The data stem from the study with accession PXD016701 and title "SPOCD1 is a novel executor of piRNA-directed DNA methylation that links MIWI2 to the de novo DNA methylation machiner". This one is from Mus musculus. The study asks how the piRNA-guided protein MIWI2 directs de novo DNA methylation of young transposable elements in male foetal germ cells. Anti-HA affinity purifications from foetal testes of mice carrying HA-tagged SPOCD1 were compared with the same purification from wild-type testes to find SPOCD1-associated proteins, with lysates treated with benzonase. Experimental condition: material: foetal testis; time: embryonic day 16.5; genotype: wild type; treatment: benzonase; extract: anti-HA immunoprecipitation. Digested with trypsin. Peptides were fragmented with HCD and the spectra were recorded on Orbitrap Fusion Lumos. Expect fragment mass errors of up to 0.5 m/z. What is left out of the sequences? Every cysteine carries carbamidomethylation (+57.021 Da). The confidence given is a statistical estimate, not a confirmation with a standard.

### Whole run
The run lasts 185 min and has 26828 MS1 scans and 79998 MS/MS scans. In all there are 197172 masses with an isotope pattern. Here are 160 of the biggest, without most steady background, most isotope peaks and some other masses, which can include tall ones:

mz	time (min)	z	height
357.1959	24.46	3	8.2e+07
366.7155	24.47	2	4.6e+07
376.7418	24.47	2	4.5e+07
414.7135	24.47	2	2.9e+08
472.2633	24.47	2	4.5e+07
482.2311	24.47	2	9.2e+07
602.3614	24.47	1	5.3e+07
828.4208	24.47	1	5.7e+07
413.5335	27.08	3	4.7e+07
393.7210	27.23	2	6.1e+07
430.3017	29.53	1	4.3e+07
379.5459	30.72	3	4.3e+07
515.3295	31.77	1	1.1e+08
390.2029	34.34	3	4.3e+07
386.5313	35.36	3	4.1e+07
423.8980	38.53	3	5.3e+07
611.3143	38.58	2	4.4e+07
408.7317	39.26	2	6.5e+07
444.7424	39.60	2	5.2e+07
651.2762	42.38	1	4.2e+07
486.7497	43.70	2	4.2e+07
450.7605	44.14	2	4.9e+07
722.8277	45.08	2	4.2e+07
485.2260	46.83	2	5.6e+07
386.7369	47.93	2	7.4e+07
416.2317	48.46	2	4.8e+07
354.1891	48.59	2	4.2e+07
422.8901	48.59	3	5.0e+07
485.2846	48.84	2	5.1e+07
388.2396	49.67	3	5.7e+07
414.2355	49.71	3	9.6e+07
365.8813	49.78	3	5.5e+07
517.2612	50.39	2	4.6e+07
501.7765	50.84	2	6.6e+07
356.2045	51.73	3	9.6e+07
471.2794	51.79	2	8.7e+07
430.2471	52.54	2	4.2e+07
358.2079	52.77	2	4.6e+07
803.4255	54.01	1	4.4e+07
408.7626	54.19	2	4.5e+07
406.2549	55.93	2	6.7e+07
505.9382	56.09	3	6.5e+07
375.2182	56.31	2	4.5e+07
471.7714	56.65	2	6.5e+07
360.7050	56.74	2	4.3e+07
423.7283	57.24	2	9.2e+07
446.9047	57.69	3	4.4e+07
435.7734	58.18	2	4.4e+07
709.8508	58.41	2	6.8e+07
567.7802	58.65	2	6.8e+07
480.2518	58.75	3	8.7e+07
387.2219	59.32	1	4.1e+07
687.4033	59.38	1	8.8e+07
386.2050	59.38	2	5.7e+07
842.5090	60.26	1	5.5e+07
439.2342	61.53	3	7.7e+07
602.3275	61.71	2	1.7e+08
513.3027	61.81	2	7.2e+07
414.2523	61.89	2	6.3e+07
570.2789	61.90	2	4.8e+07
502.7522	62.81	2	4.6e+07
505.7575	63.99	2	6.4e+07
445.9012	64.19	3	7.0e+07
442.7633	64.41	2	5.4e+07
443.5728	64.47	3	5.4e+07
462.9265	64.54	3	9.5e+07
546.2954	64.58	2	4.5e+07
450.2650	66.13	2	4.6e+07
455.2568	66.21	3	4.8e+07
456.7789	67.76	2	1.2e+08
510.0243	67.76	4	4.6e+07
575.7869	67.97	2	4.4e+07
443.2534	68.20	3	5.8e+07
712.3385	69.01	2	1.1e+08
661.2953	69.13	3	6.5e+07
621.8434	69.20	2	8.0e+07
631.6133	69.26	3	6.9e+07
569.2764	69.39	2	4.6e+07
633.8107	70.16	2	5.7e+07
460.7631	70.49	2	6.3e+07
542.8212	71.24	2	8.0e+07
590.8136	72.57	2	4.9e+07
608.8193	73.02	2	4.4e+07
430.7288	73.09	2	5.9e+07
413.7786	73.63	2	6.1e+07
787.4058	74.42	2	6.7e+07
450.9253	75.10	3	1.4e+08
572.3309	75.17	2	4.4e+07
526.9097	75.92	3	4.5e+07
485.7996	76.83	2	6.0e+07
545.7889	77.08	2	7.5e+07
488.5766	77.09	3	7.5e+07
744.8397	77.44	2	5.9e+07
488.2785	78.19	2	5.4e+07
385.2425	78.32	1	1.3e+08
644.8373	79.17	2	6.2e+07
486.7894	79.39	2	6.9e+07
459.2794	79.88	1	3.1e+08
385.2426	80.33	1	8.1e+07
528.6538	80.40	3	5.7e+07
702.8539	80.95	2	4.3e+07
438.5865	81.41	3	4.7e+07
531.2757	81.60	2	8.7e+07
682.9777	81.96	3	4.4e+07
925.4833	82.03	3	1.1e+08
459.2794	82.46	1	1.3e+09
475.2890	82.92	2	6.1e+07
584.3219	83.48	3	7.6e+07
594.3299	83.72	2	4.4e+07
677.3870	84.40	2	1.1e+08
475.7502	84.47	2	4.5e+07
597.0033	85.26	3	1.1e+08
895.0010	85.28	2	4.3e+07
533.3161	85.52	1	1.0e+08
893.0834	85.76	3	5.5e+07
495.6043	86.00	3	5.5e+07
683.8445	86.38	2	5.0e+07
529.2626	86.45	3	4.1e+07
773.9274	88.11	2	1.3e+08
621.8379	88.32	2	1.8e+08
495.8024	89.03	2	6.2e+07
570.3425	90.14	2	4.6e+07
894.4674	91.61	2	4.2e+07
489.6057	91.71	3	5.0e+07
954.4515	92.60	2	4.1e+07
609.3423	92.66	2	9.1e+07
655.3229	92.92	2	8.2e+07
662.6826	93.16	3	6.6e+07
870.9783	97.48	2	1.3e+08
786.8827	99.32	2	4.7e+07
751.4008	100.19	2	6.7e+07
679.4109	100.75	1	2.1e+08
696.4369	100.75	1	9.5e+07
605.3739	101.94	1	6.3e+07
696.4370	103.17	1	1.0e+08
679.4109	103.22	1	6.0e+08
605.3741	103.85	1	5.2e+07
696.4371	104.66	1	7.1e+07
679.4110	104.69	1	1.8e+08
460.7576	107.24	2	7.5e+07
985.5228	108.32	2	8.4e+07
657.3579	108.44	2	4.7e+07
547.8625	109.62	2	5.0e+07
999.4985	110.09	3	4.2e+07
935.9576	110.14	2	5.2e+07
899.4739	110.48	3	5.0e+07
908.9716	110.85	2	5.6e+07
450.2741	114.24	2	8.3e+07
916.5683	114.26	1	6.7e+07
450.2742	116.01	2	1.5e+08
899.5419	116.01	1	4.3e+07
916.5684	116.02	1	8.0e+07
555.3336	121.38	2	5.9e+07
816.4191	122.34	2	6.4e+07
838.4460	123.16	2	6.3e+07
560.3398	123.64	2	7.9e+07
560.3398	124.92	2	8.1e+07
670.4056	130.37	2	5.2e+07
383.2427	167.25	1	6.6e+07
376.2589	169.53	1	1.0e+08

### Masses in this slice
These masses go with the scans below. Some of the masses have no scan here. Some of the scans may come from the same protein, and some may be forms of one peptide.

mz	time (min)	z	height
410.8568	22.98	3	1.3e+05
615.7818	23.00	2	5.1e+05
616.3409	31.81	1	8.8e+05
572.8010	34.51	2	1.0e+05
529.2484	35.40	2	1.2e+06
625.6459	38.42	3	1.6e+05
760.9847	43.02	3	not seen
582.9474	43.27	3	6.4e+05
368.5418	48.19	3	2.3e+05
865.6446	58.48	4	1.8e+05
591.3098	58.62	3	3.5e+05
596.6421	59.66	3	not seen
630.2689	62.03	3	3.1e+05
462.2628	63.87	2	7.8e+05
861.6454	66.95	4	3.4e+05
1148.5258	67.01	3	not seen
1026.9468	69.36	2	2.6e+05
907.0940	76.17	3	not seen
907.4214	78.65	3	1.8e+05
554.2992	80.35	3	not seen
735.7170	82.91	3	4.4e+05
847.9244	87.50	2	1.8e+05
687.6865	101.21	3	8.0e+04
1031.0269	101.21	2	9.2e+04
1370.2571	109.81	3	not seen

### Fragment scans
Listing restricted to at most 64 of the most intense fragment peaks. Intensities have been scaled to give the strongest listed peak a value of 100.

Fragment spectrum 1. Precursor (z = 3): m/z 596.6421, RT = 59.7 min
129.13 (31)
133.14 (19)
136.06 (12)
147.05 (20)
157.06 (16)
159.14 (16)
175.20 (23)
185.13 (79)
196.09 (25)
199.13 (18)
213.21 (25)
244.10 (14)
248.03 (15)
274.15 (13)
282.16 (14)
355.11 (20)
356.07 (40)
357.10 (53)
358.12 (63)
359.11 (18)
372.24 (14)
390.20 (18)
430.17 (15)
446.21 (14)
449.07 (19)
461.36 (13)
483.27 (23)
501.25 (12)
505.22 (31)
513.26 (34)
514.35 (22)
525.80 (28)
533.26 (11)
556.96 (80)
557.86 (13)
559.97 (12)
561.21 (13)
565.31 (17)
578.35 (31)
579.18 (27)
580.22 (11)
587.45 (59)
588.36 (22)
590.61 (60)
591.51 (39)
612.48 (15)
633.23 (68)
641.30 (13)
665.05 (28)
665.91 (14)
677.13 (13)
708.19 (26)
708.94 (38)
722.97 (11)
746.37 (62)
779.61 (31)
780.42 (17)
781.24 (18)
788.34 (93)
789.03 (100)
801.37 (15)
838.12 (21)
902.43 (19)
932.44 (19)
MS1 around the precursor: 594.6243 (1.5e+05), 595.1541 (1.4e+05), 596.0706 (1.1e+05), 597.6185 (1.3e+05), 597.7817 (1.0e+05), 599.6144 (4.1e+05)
Ranking:
1. LVCSSEPITCKPQLR 99%
Ion assignments:
788.34	y13(2+)
556.96	y9(2+)
185.13	a2
590.61	parent-H2O(3+)
513.26	y4
665.05	y11(2+)
213.21	b2
175.20	y1
838.12	y14(2+)
355.11	b3-H2O
902.43	y7
157.06	y1-H2O
801.37	y6
641.30	y5

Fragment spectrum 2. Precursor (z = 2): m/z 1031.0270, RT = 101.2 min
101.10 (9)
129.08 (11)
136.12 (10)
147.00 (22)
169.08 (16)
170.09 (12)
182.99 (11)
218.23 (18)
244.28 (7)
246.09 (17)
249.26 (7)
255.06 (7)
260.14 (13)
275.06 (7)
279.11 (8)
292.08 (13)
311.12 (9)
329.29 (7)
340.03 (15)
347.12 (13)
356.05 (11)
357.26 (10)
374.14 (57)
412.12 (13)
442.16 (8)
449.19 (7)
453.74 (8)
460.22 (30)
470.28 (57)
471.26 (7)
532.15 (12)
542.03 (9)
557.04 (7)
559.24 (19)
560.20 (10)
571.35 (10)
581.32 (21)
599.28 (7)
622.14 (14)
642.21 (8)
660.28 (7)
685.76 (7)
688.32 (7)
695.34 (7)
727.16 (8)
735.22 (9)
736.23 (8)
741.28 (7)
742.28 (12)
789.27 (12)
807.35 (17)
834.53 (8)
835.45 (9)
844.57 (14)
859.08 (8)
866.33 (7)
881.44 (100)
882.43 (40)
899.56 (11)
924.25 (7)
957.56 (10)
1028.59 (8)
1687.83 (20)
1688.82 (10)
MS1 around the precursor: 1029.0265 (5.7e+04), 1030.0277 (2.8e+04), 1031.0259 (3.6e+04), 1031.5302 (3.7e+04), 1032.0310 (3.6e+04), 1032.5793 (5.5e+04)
Ranking:
1. NMQPAYQVTFPGQEPILK 99%
Ion assignments:
881.44	y8
470.28	y4
374.14	b3
882.43	y8 isotope
147.00	y1
581.32	y5-H2O
1687.83	y15
246.09	b2
844.57	y15(2+)
260.14	y2
129.08	y1-H2O
356.05	b3-H2O
899.56	y16-H2O(2+)
136.12	immonium Y
835.45	y15-H2O(2+)
1028.59	y9
599.28	y5
688.32	b6-NH3

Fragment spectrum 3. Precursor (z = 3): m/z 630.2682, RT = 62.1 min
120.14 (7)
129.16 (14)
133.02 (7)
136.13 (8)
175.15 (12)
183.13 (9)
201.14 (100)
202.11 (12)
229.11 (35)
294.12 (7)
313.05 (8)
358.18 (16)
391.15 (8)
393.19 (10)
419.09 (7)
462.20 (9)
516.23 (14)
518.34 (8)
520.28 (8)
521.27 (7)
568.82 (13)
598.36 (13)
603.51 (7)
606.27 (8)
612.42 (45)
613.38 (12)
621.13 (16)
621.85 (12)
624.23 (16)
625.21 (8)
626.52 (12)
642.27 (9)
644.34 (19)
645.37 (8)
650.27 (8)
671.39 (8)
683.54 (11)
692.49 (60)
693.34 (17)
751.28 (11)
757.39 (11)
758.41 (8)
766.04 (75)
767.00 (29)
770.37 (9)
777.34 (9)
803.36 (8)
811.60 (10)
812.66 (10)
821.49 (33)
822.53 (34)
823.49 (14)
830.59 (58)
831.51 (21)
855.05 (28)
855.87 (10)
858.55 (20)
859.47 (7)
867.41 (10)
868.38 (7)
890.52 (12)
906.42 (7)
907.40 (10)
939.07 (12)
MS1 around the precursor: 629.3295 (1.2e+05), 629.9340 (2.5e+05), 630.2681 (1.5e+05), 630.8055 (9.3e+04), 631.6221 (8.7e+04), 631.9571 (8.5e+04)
Ranking:
1. DLEFCSTEEEKETDR via the M+1 peak 99%
Ion assignments:
201.14	a2
766.04	y12(2+)
692.49	y11(2+)
830.59	y13(2+)
612.42	y10(2+)
229.11	b2
821.49	y13-H2O(2+)
621.13	b10(2+)
624.23	parent-H2O(3+)
358.18	b3
568.82	y9(2+)
175.15	y1
777.34	y6
462.20	y11(3+)
391.15	y3
520.28	y4
518.34	y8(2+)
906.42	y7
603.51	y10-H2O(2+)
120.14	immonium F

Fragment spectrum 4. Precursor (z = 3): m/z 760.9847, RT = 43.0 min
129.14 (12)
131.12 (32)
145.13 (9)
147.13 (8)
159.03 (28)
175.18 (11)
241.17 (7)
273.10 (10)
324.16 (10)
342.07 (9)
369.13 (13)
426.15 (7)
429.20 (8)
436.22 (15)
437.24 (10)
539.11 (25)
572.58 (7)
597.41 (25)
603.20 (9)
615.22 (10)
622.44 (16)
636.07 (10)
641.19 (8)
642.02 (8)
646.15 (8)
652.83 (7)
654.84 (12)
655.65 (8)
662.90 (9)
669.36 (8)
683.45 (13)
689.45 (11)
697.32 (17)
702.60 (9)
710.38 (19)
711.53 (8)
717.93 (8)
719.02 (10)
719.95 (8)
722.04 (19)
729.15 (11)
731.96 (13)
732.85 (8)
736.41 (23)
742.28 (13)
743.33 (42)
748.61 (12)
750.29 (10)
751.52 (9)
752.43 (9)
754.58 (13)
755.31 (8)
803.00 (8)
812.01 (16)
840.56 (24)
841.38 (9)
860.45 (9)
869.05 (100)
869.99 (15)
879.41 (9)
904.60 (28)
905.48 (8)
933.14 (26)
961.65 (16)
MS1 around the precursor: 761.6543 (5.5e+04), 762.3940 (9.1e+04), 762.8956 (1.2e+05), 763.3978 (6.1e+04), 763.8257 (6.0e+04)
Ranking:
1. SAGGSGGAGGGEQN[Deamidated]GQEEKWCEK 95%
Ion assignments:
869.05	y15(2+)
131.12	a2
904.60	y16(2+)
933.14	y17(2+)
597.41	y9(2+) or y16-H2O(3+)
840.56	y14(2+)
961.65	y18(2+)
622.44	y4 or y17(3+)
812.01	y13(2+)
436.22	y3
129.14	y1-H2O
654.84	y10(2+)
719.02	y11(2+)
273.10	b4
750.29	y5
879.41	y6
342.07	b5-H2O
755.31	parent-H2O(3+)
803.00	y13-H2O(2+)
147.13	y1

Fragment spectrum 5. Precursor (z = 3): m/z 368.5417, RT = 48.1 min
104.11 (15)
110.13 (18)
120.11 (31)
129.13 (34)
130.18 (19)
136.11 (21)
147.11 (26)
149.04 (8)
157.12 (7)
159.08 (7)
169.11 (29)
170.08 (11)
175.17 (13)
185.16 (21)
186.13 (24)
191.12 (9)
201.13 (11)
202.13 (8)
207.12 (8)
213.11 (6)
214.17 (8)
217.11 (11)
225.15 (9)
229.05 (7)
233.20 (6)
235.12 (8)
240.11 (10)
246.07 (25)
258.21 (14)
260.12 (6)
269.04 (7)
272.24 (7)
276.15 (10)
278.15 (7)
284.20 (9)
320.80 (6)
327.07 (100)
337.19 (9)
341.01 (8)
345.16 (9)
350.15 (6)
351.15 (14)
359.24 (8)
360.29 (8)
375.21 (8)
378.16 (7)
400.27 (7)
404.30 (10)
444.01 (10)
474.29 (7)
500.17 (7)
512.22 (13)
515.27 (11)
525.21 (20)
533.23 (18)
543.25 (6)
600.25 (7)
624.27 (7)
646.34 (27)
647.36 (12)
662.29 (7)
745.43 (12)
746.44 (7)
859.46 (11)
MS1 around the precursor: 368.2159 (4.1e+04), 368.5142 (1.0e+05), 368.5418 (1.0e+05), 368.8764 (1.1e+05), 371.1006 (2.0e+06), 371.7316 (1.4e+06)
Ranking:
1. LMNVIEKEK 98%
Ion assignments:
129.13	y1-H2O
646.34	y5
147.11	y1
533.23	y4
104.11	immonium M
258.21	y4-H2O(2+) or y2-H2O
351.15	b6(2+)
745.43	y6
647.36	y5 isotope
859.46	y7
217.11	a2
515.27	y4-H2O
404.30	y3
276.15	y2
359.24	b3
746.44	y6 isotope

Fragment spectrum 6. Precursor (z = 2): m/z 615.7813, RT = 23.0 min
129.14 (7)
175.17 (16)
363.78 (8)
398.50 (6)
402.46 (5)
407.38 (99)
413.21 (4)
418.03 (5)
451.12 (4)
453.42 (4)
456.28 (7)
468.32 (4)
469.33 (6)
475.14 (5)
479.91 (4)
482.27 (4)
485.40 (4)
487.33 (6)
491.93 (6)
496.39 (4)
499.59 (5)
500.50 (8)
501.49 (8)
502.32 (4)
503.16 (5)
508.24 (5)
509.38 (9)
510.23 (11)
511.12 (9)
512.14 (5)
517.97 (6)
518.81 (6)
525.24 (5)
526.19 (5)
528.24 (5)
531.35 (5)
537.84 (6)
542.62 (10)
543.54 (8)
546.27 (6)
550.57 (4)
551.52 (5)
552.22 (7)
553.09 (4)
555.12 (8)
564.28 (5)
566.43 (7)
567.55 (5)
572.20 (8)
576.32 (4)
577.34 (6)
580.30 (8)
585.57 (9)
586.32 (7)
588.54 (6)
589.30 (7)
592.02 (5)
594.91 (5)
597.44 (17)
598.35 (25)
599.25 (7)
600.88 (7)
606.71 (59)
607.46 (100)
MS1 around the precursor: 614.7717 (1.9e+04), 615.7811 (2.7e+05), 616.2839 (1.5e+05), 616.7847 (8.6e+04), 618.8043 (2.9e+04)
Ranking:
1. AGSSDSHNSGRR 99%
Ion assignments:
407.38	y7(2+)
606.71	parent-H2O(2+)
175.17	y1
572.20	y5-NH3
129.14	b2
589.30	y5

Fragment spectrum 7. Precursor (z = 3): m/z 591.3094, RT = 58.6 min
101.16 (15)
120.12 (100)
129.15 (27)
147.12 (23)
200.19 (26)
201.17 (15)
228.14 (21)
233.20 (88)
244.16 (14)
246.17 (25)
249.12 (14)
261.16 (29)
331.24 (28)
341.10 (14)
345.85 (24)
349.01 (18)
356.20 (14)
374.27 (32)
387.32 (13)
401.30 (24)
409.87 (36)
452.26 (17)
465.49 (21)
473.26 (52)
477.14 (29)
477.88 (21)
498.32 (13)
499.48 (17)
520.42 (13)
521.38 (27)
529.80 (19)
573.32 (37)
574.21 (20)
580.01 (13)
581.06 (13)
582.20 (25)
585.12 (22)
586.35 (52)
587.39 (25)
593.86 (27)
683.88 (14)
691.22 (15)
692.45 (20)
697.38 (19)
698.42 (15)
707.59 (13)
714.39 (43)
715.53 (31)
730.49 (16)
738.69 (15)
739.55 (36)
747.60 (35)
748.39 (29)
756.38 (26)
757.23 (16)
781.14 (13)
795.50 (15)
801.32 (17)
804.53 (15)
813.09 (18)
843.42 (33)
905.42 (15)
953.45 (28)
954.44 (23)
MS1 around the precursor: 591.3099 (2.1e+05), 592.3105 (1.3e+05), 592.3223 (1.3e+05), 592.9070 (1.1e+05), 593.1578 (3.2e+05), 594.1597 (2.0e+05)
Ranking:
1. FLQHM[Oxidation]QQEQIVQVK 99%
Ion assignments:
120.12	immonium F
233.20	a2
473.26	y4
586.35	y5
714.39	y6
843.42	y7
374.27	y3
261.16	b2
593.86	b9(2+)
756.38	y12(2+)
246.17	y2
587.39	y5 isotope
401.30	b6(2+)
147.12	y1
465.49	b7(2+)
228.14	y2-H2O
692.45	y11(2+)
529.80	b8(2+)
697.38	y6-NH3
813.09	y13(2+)
801.32	b6
356.20	y3-H2O

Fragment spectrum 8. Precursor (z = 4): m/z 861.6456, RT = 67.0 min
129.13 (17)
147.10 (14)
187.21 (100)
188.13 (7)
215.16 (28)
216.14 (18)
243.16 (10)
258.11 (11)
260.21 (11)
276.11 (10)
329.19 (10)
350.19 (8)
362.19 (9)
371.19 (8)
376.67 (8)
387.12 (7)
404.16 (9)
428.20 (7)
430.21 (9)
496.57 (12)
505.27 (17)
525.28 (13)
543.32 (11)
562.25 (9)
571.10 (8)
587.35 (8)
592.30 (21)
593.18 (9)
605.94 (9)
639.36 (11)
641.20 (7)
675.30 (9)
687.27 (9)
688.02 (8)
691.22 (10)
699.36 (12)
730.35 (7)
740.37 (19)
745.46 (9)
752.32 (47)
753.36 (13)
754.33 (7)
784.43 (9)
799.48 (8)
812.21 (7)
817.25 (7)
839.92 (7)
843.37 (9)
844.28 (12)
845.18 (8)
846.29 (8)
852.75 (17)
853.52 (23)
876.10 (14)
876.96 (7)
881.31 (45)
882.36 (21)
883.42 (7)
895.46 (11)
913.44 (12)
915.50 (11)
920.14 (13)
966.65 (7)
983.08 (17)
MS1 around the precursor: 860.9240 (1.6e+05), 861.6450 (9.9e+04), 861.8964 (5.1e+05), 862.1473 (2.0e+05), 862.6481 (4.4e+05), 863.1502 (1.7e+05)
Ranking:
1. TISQIKLESEMETDCKAPTAGSGQECSTQEK 99%
Ion assignments:
187.21	a2
752.32	y6
881.31	y7
215.16	b2
592.30	y5
882.36	y7 isotope
740.37	y14(2+)
505.27	y4
129.13	y1-H2O
983.08	b17(2+)
147.10	y1
525.28	b5-H2O
753.36	y6 isotope
920.14	y17(2+)
913.44	b8
258.11	y2-H2O
543.32	b5
276.11	y2
605.94	y11(2+)
404.16	y3
784.43	b7
593.18	y5 isotope
430.21	b4
376.67	y6(2+)
387.12	y3-NH3
641.20	y12(2+)
839.92	y16(2+)

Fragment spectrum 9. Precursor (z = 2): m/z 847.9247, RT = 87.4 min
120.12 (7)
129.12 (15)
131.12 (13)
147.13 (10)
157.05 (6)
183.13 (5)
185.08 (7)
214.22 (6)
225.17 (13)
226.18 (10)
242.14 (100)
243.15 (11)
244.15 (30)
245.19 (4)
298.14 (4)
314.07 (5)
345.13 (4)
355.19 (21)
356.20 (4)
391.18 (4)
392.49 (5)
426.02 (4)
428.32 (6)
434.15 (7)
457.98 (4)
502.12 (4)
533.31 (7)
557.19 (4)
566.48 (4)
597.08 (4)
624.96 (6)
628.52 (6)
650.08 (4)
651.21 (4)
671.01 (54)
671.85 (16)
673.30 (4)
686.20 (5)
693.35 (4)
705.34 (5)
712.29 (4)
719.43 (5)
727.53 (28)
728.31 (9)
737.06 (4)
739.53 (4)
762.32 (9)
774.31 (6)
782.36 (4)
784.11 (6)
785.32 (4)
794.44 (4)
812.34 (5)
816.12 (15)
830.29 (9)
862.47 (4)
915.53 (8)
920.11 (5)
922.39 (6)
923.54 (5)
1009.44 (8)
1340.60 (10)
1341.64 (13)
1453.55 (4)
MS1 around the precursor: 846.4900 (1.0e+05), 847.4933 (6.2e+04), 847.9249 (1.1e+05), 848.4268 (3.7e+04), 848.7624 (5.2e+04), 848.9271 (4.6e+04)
Ranking:
1. LQLPSFSCGTASTTPK 99%
Ion assignments:
242.14	b2
671.01	y13(2+)
244.15	y2
727.53	y14(2+)
355.19	b3
129.12	y1-H2O
225.17	b2-NH3
1340.60	y13
147.13	y1
762.32	y8
915.53	b8-H2O
1009.44	y10
434.15	b4-H2O
120.12	immonium F
533.31	y5
428.32	y4-H2O
214.22	a2
922.39	y9
705.34	y7
345.13	y3
356.20	b3 isotope
1453.55	y14

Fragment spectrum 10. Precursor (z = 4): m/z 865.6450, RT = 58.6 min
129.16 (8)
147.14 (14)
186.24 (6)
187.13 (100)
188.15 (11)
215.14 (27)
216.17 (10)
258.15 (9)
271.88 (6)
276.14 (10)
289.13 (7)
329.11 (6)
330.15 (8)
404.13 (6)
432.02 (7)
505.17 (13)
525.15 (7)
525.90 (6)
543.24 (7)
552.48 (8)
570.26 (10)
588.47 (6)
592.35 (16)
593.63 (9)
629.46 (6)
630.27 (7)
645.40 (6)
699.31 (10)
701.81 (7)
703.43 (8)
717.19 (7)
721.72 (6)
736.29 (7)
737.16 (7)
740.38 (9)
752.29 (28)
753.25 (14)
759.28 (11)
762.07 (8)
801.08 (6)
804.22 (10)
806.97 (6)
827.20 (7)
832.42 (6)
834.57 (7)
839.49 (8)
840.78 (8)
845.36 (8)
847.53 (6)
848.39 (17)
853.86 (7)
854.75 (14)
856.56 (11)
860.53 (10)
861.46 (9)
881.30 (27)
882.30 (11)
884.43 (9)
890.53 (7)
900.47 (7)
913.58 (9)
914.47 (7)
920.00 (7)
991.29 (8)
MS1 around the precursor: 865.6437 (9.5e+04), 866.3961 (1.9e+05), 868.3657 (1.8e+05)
Against scan 8, the neutral mass is about 16.00 Da heavier. Recurring here: scan 8's y1, y2, y3, y5, y6, y7, y14(2+) and y17(2+).
Ranking:
1. TISQIKLESEM[Oxidation]ETDCKAPTAGSGQECSTQEK 90%
Ion assignments:
187.13	a2
752.29	y6
215.14	b2
881.30	y7
592.35	y5
753.25	y6 isotope
147.14	y1
505.17	y4 or y8(2+)
882.30	y7 isotope
276.14	y2
258.15	y2-H2O
740.38	y14(2+)
913.58	b8
703.43	b12(2+)
129.16	y1-H2O
920.00	y17(2+)
543.24	b5
404.13	y3

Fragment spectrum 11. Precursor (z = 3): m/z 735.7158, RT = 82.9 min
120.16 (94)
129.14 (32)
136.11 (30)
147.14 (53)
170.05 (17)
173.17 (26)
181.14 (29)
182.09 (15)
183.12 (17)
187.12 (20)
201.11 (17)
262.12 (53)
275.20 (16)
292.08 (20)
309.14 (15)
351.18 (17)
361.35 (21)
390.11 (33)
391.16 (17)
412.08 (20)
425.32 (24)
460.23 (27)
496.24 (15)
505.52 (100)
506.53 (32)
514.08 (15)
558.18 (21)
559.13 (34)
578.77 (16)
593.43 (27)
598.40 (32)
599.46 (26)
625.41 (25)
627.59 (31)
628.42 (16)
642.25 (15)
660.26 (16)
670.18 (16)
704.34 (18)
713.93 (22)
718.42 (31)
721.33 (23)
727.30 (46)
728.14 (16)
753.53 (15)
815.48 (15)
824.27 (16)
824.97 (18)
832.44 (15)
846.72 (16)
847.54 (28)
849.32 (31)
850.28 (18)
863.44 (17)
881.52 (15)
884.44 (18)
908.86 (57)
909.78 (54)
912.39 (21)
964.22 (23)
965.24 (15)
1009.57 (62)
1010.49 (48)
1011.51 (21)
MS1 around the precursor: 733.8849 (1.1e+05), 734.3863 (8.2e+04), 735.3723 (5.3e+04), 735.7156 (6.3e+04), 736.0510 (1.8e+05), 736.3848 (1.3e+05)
Ranking:
1. NM[Oxidation]QPAYQVTFPGQEPILKK 99%
Ion assignments:
505.52	y9(2+)
120.16	immonium F
1009.57	y9
147.14	y1
262.12	b2
1010.49	y9 isotope
727.30	y6
390.11	b3
129.14	y1-H2O
598.40	y5
849.32	b7
136.11	immonium Y
721.33	b6
912.39	y8
558.18	b5
850.28	b7 isotope
578.77	y10(2+)
275.20	y2
728.14	y6 isotope

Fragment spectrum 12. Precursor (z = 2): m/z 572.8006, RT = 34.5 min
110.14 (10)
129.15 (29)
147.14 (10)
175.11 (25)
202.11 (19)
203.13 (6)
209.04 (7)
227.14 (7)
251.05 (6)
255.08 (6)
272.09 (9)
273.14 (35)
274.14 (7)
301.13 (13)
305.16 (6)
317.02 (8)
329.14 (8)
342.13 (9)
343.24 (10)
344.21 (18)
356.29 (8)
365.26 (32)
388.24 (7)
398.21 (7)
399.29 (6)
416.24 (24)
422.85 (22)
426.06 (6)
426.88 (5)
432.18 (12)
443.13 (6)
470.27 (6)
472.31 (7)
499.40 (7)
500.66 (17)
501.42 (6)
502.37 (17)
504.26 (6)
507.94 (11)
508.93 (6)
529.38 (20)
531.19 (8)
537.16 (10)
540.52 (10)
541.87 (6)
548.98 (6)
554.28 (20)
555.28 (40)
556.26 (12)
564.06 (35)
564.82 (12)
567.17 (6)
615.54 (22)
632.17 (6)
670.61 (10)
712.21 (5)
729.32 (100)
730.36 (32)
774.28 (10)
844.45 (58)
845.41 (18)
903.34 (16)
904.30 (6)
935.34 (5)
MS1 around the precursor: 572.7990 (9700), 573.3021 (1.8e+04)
Ranking:
1. SGGVDPTVKER 99%
Ion assignments:
729.32	y6
844.45	y7
564.06	parent-H2O(2+)
273.14	a4
365.26	y6(2+)
730.36	y6 isotope
175.11	y1
416.24	b5
422.85	y7(2+)
529.38	y10(2+)
202.11	b3
845.41	y7 isotope
301.13	b4
432.18	y3
531.19	y4
398.21	b5-H2O
472.31	y8(2+)
388.24	a5

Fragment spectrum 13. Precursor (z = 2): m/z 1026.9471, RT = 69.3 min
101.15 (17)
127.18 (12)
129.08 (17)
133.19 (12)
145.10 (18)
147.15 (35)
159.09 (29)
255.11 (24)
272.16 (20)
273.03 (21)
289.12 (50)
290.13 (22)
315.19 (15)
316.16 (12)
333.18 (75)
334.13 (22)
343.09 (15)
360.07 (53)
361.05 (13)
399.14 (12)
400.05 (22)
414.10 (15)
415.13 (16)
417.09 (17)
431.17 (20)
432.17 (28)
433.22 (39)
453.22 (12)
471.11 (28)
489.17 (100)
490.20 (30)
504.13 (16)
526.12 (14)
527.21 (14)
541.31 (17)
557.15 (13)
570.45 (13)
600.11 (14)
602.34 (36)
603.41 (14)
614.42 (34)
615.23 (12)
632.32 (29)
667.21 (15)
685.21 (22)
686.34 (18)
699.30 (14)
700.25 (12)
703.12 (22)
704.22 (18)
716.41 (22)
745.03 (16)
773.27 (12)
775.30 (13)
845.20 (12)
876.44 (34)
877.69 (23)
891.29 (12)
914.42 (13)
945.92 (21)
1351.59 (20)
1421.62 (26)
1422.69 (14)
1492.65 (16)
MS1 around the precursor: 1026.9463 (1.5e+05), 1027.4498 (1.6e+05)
Ranking:
1. GSQCQAASSGNECNLGVWK 99%
Ion assignments:
489.17	y4
333.18	y2
433.22	b4
602.34	y5
147.15	y1
876.44	y7
614.42	b6-H2O
490.20	y4 isotope
159.09	immonium W
632.32	b6
432.17	y3
1421.62	y13
255.11	b3-H2O
685.21	b7-H2O
703.12	b7
716.41	y6
273.03	b3
145.10	b2
129.08	y1-H2O
1492.65	y14
415.13	b4-H2O or y3-NH3
414.10	y3-H2O
315.19	y2-H2O
603.41	y5 isotope
699.30	y6-NH3
1422.69	y13 isotope
773.27	b8-NH3
127.18	b2-H2O

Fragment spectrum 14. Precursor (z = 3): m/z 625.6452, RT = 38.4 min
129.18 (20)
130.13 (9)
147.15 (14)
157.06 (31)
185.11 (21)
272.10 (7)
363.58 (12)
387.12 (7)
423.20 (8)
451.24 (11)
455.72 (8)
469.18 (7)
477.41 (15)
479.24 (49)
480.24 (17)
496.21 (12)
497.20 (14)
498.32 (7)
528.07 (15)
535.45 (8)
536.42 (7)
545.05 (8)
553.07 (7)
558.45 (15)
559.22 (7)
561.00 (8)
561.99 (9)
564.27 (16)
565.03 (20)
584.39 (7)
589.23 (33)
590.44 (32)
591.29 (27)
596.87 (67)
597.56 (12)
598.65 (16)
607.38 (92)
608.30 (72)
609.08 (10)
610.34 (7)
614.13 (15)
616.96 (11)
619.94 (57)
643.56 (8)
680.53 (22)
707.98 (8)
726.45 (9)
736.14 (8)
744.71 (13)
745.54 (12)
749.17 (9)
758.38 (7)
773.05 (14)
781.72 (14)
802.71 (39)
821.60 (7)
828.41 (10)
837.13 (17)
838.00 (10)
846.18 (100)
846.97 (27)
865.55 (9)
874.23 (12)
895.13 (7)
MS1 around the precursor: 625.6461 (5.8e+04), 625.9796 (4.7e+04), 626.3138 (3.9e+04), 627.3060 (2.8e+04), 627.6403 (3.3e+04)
Ranking:
1. SPSDEYKDNLHQVSKK 99%
Ion assignments:
846.18	y14(2+)
596.87	y15(3+)
619.94	parent-H2O(3+)
802.71	y13(2+)
589.23	y5
157.06	a2
680.53	y11(2+)
185.11	b2
477.41	y8(2+)
147.15	y1
497.20	y12(3+)
726.45	y6
707.98	b12(2+)
821.60	y7-H2O
387.12	b4
272.10	b3

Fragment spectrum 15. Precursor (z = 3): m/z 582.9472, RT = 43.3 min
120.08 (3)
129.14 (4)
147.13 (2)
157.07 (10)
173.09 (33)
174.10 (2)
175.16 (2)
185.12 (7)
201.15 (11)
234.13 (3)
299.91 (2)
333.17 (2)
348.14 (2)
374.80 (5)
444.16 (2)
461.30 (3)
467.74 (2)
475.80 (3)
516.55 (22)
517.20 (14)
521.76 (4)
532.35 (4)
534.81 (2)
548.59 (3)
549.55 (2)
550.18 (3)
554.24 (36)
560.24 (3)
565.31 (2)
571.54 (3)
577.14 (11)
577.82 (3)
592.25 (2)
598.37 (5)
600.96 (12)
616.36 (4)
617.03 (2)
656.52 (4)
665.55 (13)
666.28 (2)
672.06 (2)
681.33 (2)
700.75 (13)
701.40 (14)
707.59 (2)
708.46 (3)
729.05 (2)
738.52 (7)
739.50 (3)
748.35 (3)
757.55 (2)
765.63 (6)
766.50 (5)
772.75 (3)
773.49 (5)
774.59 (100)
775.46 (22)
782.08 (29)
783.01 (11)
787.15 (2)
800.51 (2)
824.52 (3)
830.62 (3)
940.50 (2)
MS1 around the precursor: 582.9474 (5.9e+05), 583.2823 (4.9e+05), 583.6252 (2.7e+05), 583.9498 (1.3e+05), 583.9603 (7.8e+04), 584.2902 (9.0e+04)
Compared with scan 14, this peptide measures about 128.09 Da lighter. The peaks in common include that scan's b2 and y1. Shifted by that mass, divided by the ion's charge: that scan's y5 to 461.30 (y4 here), y6 to 598.37 (y5 here), y11(2+) to 616.36 (y10(2+) here), y13(2+) to 738.52 (y12(2+) here), y14(2+) to 782.08 (y13(2+) here).
Ranking:
1. SPSDEYKDNLHQVSK 99%
Ion assignments:
554.24	y14(3+)
782.08	y13(2+)
577.14	parent-H2O(3+)
157.07	a2
185.12	b2
738.52	y12(2+)
598.37	y5
129.14	y1-H2O
616.36	y10(2+)
234.13	y2
461.30	y4
830.62	y14(2+)
333.17	y3
147.13	y1
534.81	y9(2+)
940.50	y8

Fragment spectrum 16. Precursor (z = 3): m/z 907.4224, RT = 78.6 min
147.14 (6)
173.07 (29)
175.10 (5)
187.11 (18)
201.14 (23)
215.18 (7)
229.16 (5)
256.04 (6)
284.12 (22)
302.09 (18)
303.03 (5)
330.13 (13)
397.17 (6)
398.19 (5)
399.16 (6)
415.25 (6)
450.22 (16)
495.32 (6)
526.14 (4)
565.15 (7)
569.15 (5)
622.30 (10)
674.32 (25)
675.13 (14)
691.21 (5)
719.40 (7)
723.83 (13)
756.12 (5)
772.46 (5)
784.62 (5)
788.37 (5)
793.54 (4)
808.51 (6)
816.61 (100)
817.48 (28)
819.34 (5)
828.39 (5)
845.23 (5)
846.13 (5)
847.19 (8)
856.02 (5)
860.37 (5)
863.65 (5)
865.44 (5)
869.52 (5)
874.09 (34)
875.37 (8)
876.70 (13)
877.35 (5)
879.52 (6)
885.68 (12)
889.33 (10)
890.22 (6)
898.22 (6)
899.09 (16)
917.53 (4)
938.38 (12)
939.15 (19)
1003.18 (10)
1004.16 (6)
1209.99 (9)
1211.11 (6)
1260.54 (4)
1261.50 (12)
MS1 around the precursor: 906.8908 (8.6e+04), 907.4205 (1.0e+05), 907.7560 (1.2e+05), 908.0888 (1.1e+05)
Ranking:
1. SLTLDGEEEN[Deamidated]GQVPLREASEDTSSR 90%
2. SLTLDGEEENGQ[Deamidated]VPLREASEDTSSR 5%
Localization is not certain.
Ion assignments for the first candidate:
816.61	y15(2+)
874.09	y16(2+)
173.07	a2
674.32	y12(2+)
201.14	b2
284.12	b3-H2O
302.09	b3
450.22	y4
723.83	y13(2+)
938.38	y17(2+)
1003.18	y18(2+)
1209.99	y22(2+)
565.15	y5
397.17	b4-H2O
415.25	b4
845.23	b8
1260.54	y23(2+)

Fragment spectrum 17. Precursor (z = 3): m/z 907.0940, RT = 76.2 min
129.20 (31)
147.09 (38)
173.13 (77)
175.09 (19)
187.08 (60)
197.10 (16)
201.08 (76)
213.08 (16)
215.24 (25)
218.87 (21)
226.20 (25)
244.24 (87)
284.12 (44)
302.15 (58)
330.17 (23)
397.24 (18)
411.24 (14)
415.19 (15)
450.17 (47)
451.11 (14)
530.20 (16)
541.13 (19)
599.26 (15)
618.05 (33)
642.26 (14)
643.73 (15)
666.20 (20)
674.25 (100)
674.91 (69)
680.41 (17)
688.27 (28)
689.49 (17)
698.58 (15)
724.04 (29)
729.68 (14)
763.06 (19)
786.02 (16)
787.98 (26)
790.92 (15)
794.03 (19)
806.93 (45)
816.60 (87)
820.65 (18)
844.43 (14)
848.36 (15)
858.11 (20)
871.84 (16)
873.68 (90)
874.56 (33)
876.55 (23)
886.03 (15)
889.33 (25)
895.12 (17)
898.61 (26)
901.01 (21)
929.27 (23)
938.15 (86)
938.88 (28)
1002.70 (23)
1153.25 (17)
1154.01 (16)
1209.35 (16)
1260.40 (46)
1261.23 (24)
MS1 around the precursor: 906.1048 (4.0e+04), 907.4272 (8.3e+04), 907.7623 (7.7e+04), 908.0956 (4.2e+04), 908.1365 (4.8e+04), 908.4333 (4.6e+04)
Relative to scan 16, the neutral mass is about 0.99 Da lighter. The peaks in common include scan 16's y4, y12(2+), y13(2+), y15(2+), y16(2+), y17(2+), y18(2+) and y23(2+).
Ranking:
1. SLTLDGEEENGQVPLREASEDTSSR 99%
Ion assignments:
674.25	y12(2+)
873.68	y16(2+)
816.60	y15(2+)
938.15	y17(2+)
173.13	a2
201.08	b2
302.15	b3
450.17	y4
1260.40	y23(2+)
806.93	y22(3+)
284.12	b3-H2O
724.04	y13(2+)
688.27	a7
787.98	y14(2+)
1002.70	y18(2+)
175.09	y1
397.24	b4-H2O
1153.25	y21(2+)
530.20	b5
1209.35	y22(2+)
415.19	b4
451.11	y4 isotope

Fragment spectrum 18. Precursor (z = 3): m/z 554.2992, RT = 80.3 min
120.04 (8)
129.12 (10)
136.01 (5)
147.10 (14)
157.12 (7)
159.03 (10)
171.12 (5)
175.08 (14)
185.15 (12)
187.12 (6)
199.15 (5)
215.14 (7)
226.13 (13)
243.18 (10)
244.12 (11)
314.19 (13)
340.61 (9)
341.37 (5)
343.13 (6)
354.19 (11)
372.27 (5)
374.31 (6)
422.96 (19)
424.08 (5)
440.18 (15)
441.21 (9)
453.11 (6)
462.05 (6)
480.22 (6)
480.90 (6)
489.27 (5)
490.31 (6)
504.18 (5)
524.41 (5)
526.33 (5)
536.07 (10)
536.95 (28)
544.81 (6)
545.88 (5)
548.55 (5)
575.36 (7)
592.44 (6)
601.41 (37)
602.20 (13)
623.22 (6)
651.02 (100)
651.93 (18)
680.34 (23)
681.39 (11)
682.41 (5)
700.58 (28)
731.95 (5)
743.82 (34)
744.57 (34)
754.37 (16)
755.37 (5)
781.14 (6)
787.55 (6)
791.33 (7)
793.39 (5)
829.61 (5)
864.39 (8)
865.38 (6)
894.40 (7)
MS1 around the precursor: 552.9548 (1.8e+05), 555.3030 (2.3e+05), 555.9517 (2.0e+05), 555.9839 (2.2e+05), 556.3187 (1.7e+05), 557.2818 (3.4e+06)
Ranking:
1. SSSVVELDLEGTRIR 99%
Ion assignments:
651.02	y11(2+)
601.41	y10(2+)
743.82	b14(2+) or y13(2+)
536.95	y9(2+)
700.58	y12(2+)
422.96	y7(2+)
147.10	a2
175.08	y1 or b2
244.12	b3-H2O
787.55	y14(2+)
480.22	y8(2+)

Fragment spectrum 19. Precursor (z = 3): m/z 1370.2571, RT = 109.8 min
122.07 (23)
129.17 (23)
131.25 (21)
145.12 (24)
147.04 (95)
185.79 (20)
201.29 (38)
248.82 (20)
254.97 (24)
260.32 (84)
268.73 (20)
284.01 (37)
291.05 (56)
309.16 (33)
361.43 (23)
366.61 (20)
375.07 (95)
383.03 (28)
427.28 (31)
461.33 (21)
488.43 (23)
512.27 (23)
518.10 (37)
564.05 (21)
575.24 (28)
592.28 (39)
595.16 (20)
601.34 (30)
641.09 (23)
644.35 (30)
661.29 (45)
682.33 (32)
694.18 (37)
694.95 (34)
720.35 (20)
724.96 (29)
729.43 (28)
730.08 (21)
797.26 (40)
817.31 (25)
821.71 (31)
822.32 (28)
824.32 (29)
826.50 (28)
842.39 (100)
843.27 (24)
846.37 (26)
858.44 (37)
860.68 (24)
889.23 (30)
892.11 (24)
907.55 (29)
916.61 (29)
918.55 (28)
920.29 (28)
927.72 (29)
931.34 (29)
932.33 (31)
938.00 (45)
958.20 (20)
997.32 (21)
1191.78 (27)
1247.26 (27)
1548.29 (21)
Ranking: unassigned

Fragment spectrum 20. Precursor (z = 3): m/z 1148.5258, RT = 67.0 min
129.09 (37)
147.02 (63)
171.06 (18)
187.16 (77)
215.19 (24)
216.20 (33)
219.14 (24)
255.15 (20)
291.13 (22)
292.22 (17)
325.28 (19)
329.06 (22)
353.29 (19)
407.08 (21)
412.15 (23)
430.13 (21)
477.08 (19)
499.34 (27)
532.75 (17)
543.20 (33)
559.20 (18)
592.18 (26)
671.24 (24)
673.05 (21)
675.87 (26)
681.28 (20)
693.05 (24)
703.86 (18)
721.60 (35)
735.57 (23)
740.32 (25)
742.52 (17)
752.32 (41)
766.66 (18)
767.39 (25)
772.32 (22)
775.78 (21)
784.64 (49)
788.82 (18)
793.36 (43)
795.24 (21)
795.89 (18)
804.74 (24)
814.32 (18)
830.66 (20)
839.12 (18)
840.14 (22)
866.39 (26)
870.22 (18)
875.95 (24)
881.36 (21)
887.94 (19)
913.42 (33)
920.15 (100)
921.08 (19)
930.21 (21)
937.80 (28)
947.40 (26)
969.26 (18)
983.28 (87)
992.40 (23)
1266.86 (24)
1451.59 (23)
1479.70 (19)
The same neutral mass as scan 8, at another charge and at about the same time. The peaks in common include scan 8's b17(2+), y1, y5, y6, y7, y14(2+), y16(2+) and y17(2+).
Ranking:
1. TISQIKLESEMETDCKAPTAGSGQECSTQEK 90%
Ion assignments:
920.15	y17(2+)
983.28	b17(2+)
187.16	a2
147.02	y1
784.64	b7
793.36	b22(3+)
752.32	y6
129.09	y1-H2O
721.60	b19(3+)
913.42	b8
543.20	b5
947.40	b16(2+)
592.18	y5
740.32	y14(2+)
767.39	b7-NH3 or y15-NH3(2+)
215.19	b2
671.24	b6
412.15	b4-H2O
1451.59	y26(2+)
992.40	y8-NH3
772.32	y21(3+)
840.14	y16(2+)
881.36	y7
430.13	b4
775.78	y15(2+)
1479.70	y14

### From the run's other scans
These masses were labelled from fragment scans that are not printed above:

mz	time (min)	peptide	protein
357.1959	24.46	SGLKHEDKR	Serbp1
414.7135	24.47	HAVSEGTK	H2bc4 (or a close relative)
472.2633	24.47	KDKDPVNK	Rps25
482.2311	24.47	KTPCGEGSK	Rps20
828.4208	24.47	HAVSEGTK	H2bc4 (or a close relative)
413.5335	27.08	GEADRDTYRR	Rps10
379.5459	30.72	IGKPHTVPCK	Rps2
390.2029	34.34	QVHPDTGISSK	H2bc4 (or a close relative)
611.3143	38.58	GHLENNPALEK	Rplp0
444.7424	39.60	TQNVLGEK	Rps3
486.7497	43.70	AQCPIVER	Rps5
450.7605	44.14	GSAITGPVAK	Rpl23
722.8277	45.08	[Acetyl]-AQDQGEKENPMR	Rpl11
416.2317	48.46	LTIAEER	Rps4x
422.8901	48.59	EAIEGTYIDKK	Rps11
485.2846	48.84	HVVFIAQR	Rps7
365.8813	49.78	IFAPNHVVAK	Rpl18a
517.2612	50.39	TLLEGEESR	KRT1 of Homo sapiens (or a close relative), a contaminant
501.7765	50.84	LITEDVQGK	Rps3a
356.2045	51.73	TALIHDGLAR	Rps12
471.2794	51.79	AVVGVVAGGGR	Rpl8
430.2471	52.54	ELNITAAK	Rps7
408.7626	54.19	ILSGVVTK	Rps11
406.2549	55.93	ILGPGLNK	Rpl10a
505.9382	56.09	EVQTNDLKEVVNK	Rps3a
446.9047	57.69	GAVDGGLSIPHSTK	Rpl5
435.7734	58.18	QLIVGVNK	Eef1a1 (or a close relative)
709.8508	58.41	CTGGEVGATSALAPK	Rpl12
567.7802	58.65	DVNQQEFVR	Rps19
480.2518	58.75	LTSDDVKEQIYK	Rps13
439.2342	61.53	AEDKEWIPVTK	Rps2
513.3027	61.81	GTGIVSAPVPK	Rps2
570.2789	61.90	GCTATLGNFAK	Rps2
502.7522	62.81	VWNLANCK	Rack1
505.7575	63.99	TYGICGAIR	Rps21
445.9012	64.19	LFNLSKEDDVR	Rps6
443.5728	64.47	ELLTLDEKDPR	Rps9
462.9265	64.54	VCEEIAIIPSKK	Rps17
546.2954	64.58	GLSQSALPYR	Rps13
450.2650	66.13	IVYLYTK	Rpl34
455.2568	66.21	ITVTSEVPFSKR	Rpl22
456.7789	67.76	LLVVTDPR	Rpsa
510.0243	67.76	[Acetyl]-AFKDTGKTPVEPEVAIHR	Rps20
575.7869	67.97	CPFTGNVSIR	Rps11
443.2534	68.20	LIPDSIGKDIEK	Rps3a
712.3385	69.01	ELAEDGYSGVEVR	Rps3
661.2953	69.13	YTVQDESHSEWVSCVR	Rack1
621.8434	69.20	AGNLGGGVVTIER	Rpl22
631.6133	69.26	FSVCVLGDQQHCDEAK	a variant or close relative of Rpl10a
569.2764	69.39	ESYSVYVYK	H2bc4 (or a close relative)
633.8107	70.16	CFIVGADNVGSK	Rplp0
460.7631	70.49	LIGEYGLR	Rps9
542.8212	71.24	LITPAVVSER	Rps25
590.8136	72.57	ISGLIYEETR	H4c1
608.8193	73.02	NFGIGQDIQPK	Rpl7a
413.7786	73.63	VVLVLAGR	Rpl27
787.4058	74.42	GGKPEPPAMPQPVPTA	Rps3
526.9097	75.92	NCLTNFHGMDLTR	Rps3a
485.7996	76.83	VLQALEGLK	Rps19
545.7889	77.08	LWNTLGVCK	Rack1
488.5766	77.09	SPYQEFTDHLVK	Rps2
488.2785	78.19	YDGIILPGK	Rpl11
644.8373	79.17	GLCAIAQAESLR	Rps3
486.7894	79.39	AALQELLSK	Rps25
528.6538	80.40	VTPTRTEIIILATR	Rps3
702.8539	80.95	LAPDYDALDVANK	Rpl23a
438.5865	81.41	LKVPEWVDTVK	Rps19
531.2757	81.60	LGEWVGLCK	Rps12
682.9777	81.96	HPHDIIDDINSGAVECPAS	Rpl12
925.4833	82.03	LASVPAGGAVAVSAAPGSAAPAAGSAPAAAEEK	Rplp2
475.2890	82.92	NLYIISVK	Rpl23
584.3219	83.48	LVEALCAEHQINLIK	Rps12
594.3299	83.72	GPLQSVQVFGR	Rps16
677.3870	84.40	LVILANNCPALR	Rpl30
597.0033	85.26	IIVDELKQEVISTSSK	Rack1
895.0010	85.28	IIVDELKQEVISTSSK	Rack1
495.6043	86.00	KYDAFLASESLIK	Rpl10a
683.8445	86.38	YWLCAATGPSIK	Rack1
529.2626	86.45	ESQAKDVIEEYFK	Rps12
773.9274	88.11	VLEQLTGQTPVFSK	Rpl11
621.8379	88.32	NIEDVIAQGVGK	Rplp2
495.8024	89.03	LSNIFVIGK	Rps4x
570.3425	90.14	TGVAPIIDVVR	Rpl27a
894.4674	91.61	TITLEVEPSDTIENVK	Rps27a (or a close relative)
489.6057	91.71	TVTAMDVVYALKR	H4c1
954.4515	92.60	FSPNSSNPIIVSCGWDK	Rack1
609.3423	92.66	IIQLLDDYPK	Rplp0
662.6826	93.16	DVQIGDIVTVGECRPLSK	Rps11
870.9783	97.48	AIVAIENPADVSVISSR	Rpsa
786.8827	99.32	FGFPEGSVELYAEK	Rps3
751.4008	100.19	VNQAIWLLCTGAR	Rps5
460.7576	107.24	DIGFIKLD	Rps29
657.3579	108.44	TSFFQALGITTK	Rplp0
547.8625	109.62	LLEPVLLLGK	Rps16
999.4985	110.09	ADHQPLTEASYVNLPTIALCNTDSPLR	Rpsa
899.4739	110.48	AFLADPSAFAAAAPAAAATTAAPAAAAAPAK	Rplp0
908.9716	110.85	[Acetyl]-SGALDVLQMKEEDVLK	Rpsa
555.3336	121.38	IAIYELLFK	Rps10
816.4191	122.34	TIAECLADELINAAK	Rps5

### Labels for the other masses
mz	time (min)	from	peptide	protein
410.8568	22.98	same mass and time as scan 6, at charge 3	AGSSDSHNSGRR	Tnrc6b
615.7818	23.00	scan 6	AGSSDSHNSGRR	Tnrc6b
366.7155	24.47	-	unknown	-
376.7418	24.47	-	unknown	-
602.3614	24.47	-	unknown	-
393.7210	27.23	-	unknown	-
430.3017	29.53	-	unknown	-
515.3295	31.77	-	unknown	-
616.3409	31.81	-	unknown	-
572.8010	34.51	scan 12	SGGVDPTVKER	Gemin5
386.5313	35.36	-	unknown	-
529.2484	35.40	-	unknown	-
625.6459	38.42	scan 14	SPSDEYKDNLHQVSKK	Mrto4
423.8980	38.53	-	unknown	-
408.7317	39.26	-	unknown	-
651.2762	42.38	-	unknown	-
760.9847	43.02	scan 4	SAGGSGGAGGGEQN[Deamidated]GQEEKWCEK	Smad2
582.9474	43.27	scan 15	SPSDEYKDNLHQVSK	Mrto4
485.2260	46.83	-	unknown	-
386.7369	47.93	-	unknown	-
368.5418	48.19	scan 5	LMNVIEKEK	Rfc2
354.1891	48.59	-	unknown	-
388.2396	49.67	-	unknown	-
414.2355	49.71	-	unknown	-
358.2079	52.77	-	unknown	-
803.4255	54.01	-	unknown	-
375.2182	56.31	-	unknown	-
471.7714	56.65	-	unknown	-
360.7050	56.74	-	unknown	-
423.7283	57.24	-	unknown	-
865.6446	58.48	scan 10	TISQIKLESEM[Oxidation]ETDCKAPTAGSGQECSTQEK	Larp7
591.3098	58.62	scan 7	FLQHM[Oxidation]QQEQIVQVK	Eif2d
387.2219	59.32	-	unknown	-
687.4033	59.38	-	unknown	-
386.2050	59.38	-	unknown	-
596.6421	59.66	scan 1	LVCSSEPITCKPQLR	Myo9a
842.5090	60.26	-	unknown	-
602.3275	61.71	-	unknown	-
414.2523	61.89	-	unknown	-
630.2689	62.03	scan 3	DLEFCSTEEEKETDR via the M+1 peak	Larp7
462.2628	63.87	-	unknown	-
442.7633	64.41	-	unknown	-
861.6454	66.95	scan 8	TISQIKLESEMETDCKAPTAGSGQECSTQEK	Larp7
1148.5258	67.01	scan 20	TISQIKLESEMETDCKAPTAGSGQECSTQEK	Larp7
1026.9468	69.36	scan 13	GSQCQAASSGNECNLGVWK	Tnrc6b
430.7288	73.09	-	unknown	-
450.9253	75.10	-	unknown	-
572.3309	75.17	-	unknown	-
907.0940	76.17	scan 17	SLTLDGEEENGQVPLREASEDTSSR	Eif2d
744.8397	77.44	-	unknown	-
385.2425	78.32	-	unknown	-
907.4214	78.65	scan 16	SLTLDGEEEN[Deamidated]GQVPLREASEDTSSR (site uncertain)	Eif2d
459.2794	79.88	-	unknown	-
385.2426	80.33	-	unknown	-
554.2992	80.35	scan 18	SSSVVELDLEGTRIR	Larp7
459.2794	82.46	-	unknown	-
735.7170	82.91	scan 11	NM[Oxidation]QPAYQVTFPGQEPILKK	Eif2d
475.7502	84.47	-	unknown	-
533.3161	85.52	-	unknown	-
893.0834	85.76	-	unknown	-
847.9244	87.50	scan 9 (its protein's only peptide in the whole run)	LQLPSFSCGTASTTPK	Melk (rests on one peptide)
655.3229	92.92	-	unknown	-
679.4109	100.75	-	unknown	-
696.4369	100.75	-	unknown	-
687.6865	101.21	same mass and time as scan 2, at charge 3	NMQPAYQVTFPGQEPILK	Eif2d
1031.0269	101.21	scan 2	NMQPAYQVTFPGQEPILK	Eif2d
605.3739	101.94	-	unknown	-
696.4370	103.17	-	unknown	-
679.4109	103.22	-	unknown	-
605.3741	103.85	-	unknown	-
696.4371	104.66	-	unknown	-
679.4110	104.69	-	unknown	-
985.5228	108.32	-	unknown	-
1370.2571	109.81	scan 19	unknown	-
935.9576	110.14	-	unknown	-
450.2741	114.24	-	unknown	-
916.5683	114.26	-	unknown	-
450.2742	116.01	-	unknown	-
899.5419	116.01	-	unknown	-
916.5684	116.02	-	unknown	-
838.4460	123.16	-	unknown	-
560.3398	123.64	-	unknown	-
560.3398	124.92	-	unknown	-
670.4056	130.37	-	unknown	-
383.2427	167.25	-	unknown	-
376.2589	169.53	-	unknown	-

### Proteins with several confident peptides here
- Scans 2, 7, 11, 16 and 17: 4 peptides of Eukaryotic translation initiation factor 2D (Eif2d, Q61211). These scans cover residues 211-235, 307-320 and 454-472 of its 570 residues.
- Scans 3, 8, 10, 18 and 20: 3 peptides of La-related protein 7 (Larp7, Q05CL8). These scans cover residues 90-104, 329-343 and 401-431 of its 570 residues.
- Scans 6 and 13: 2 peptides of Trinucleotide repeat-containing gene 6B protein (Tnrc6b, Q8BKI2). These scans cover residues 279-297 and 617-628 of its 1810 residues.
- Scans 14 and 15: 2 peptides of mRNA turnover protein 4 homolog (Mrto4, Q9D0I8). These scans cover residues 80-95 of its 239 residues.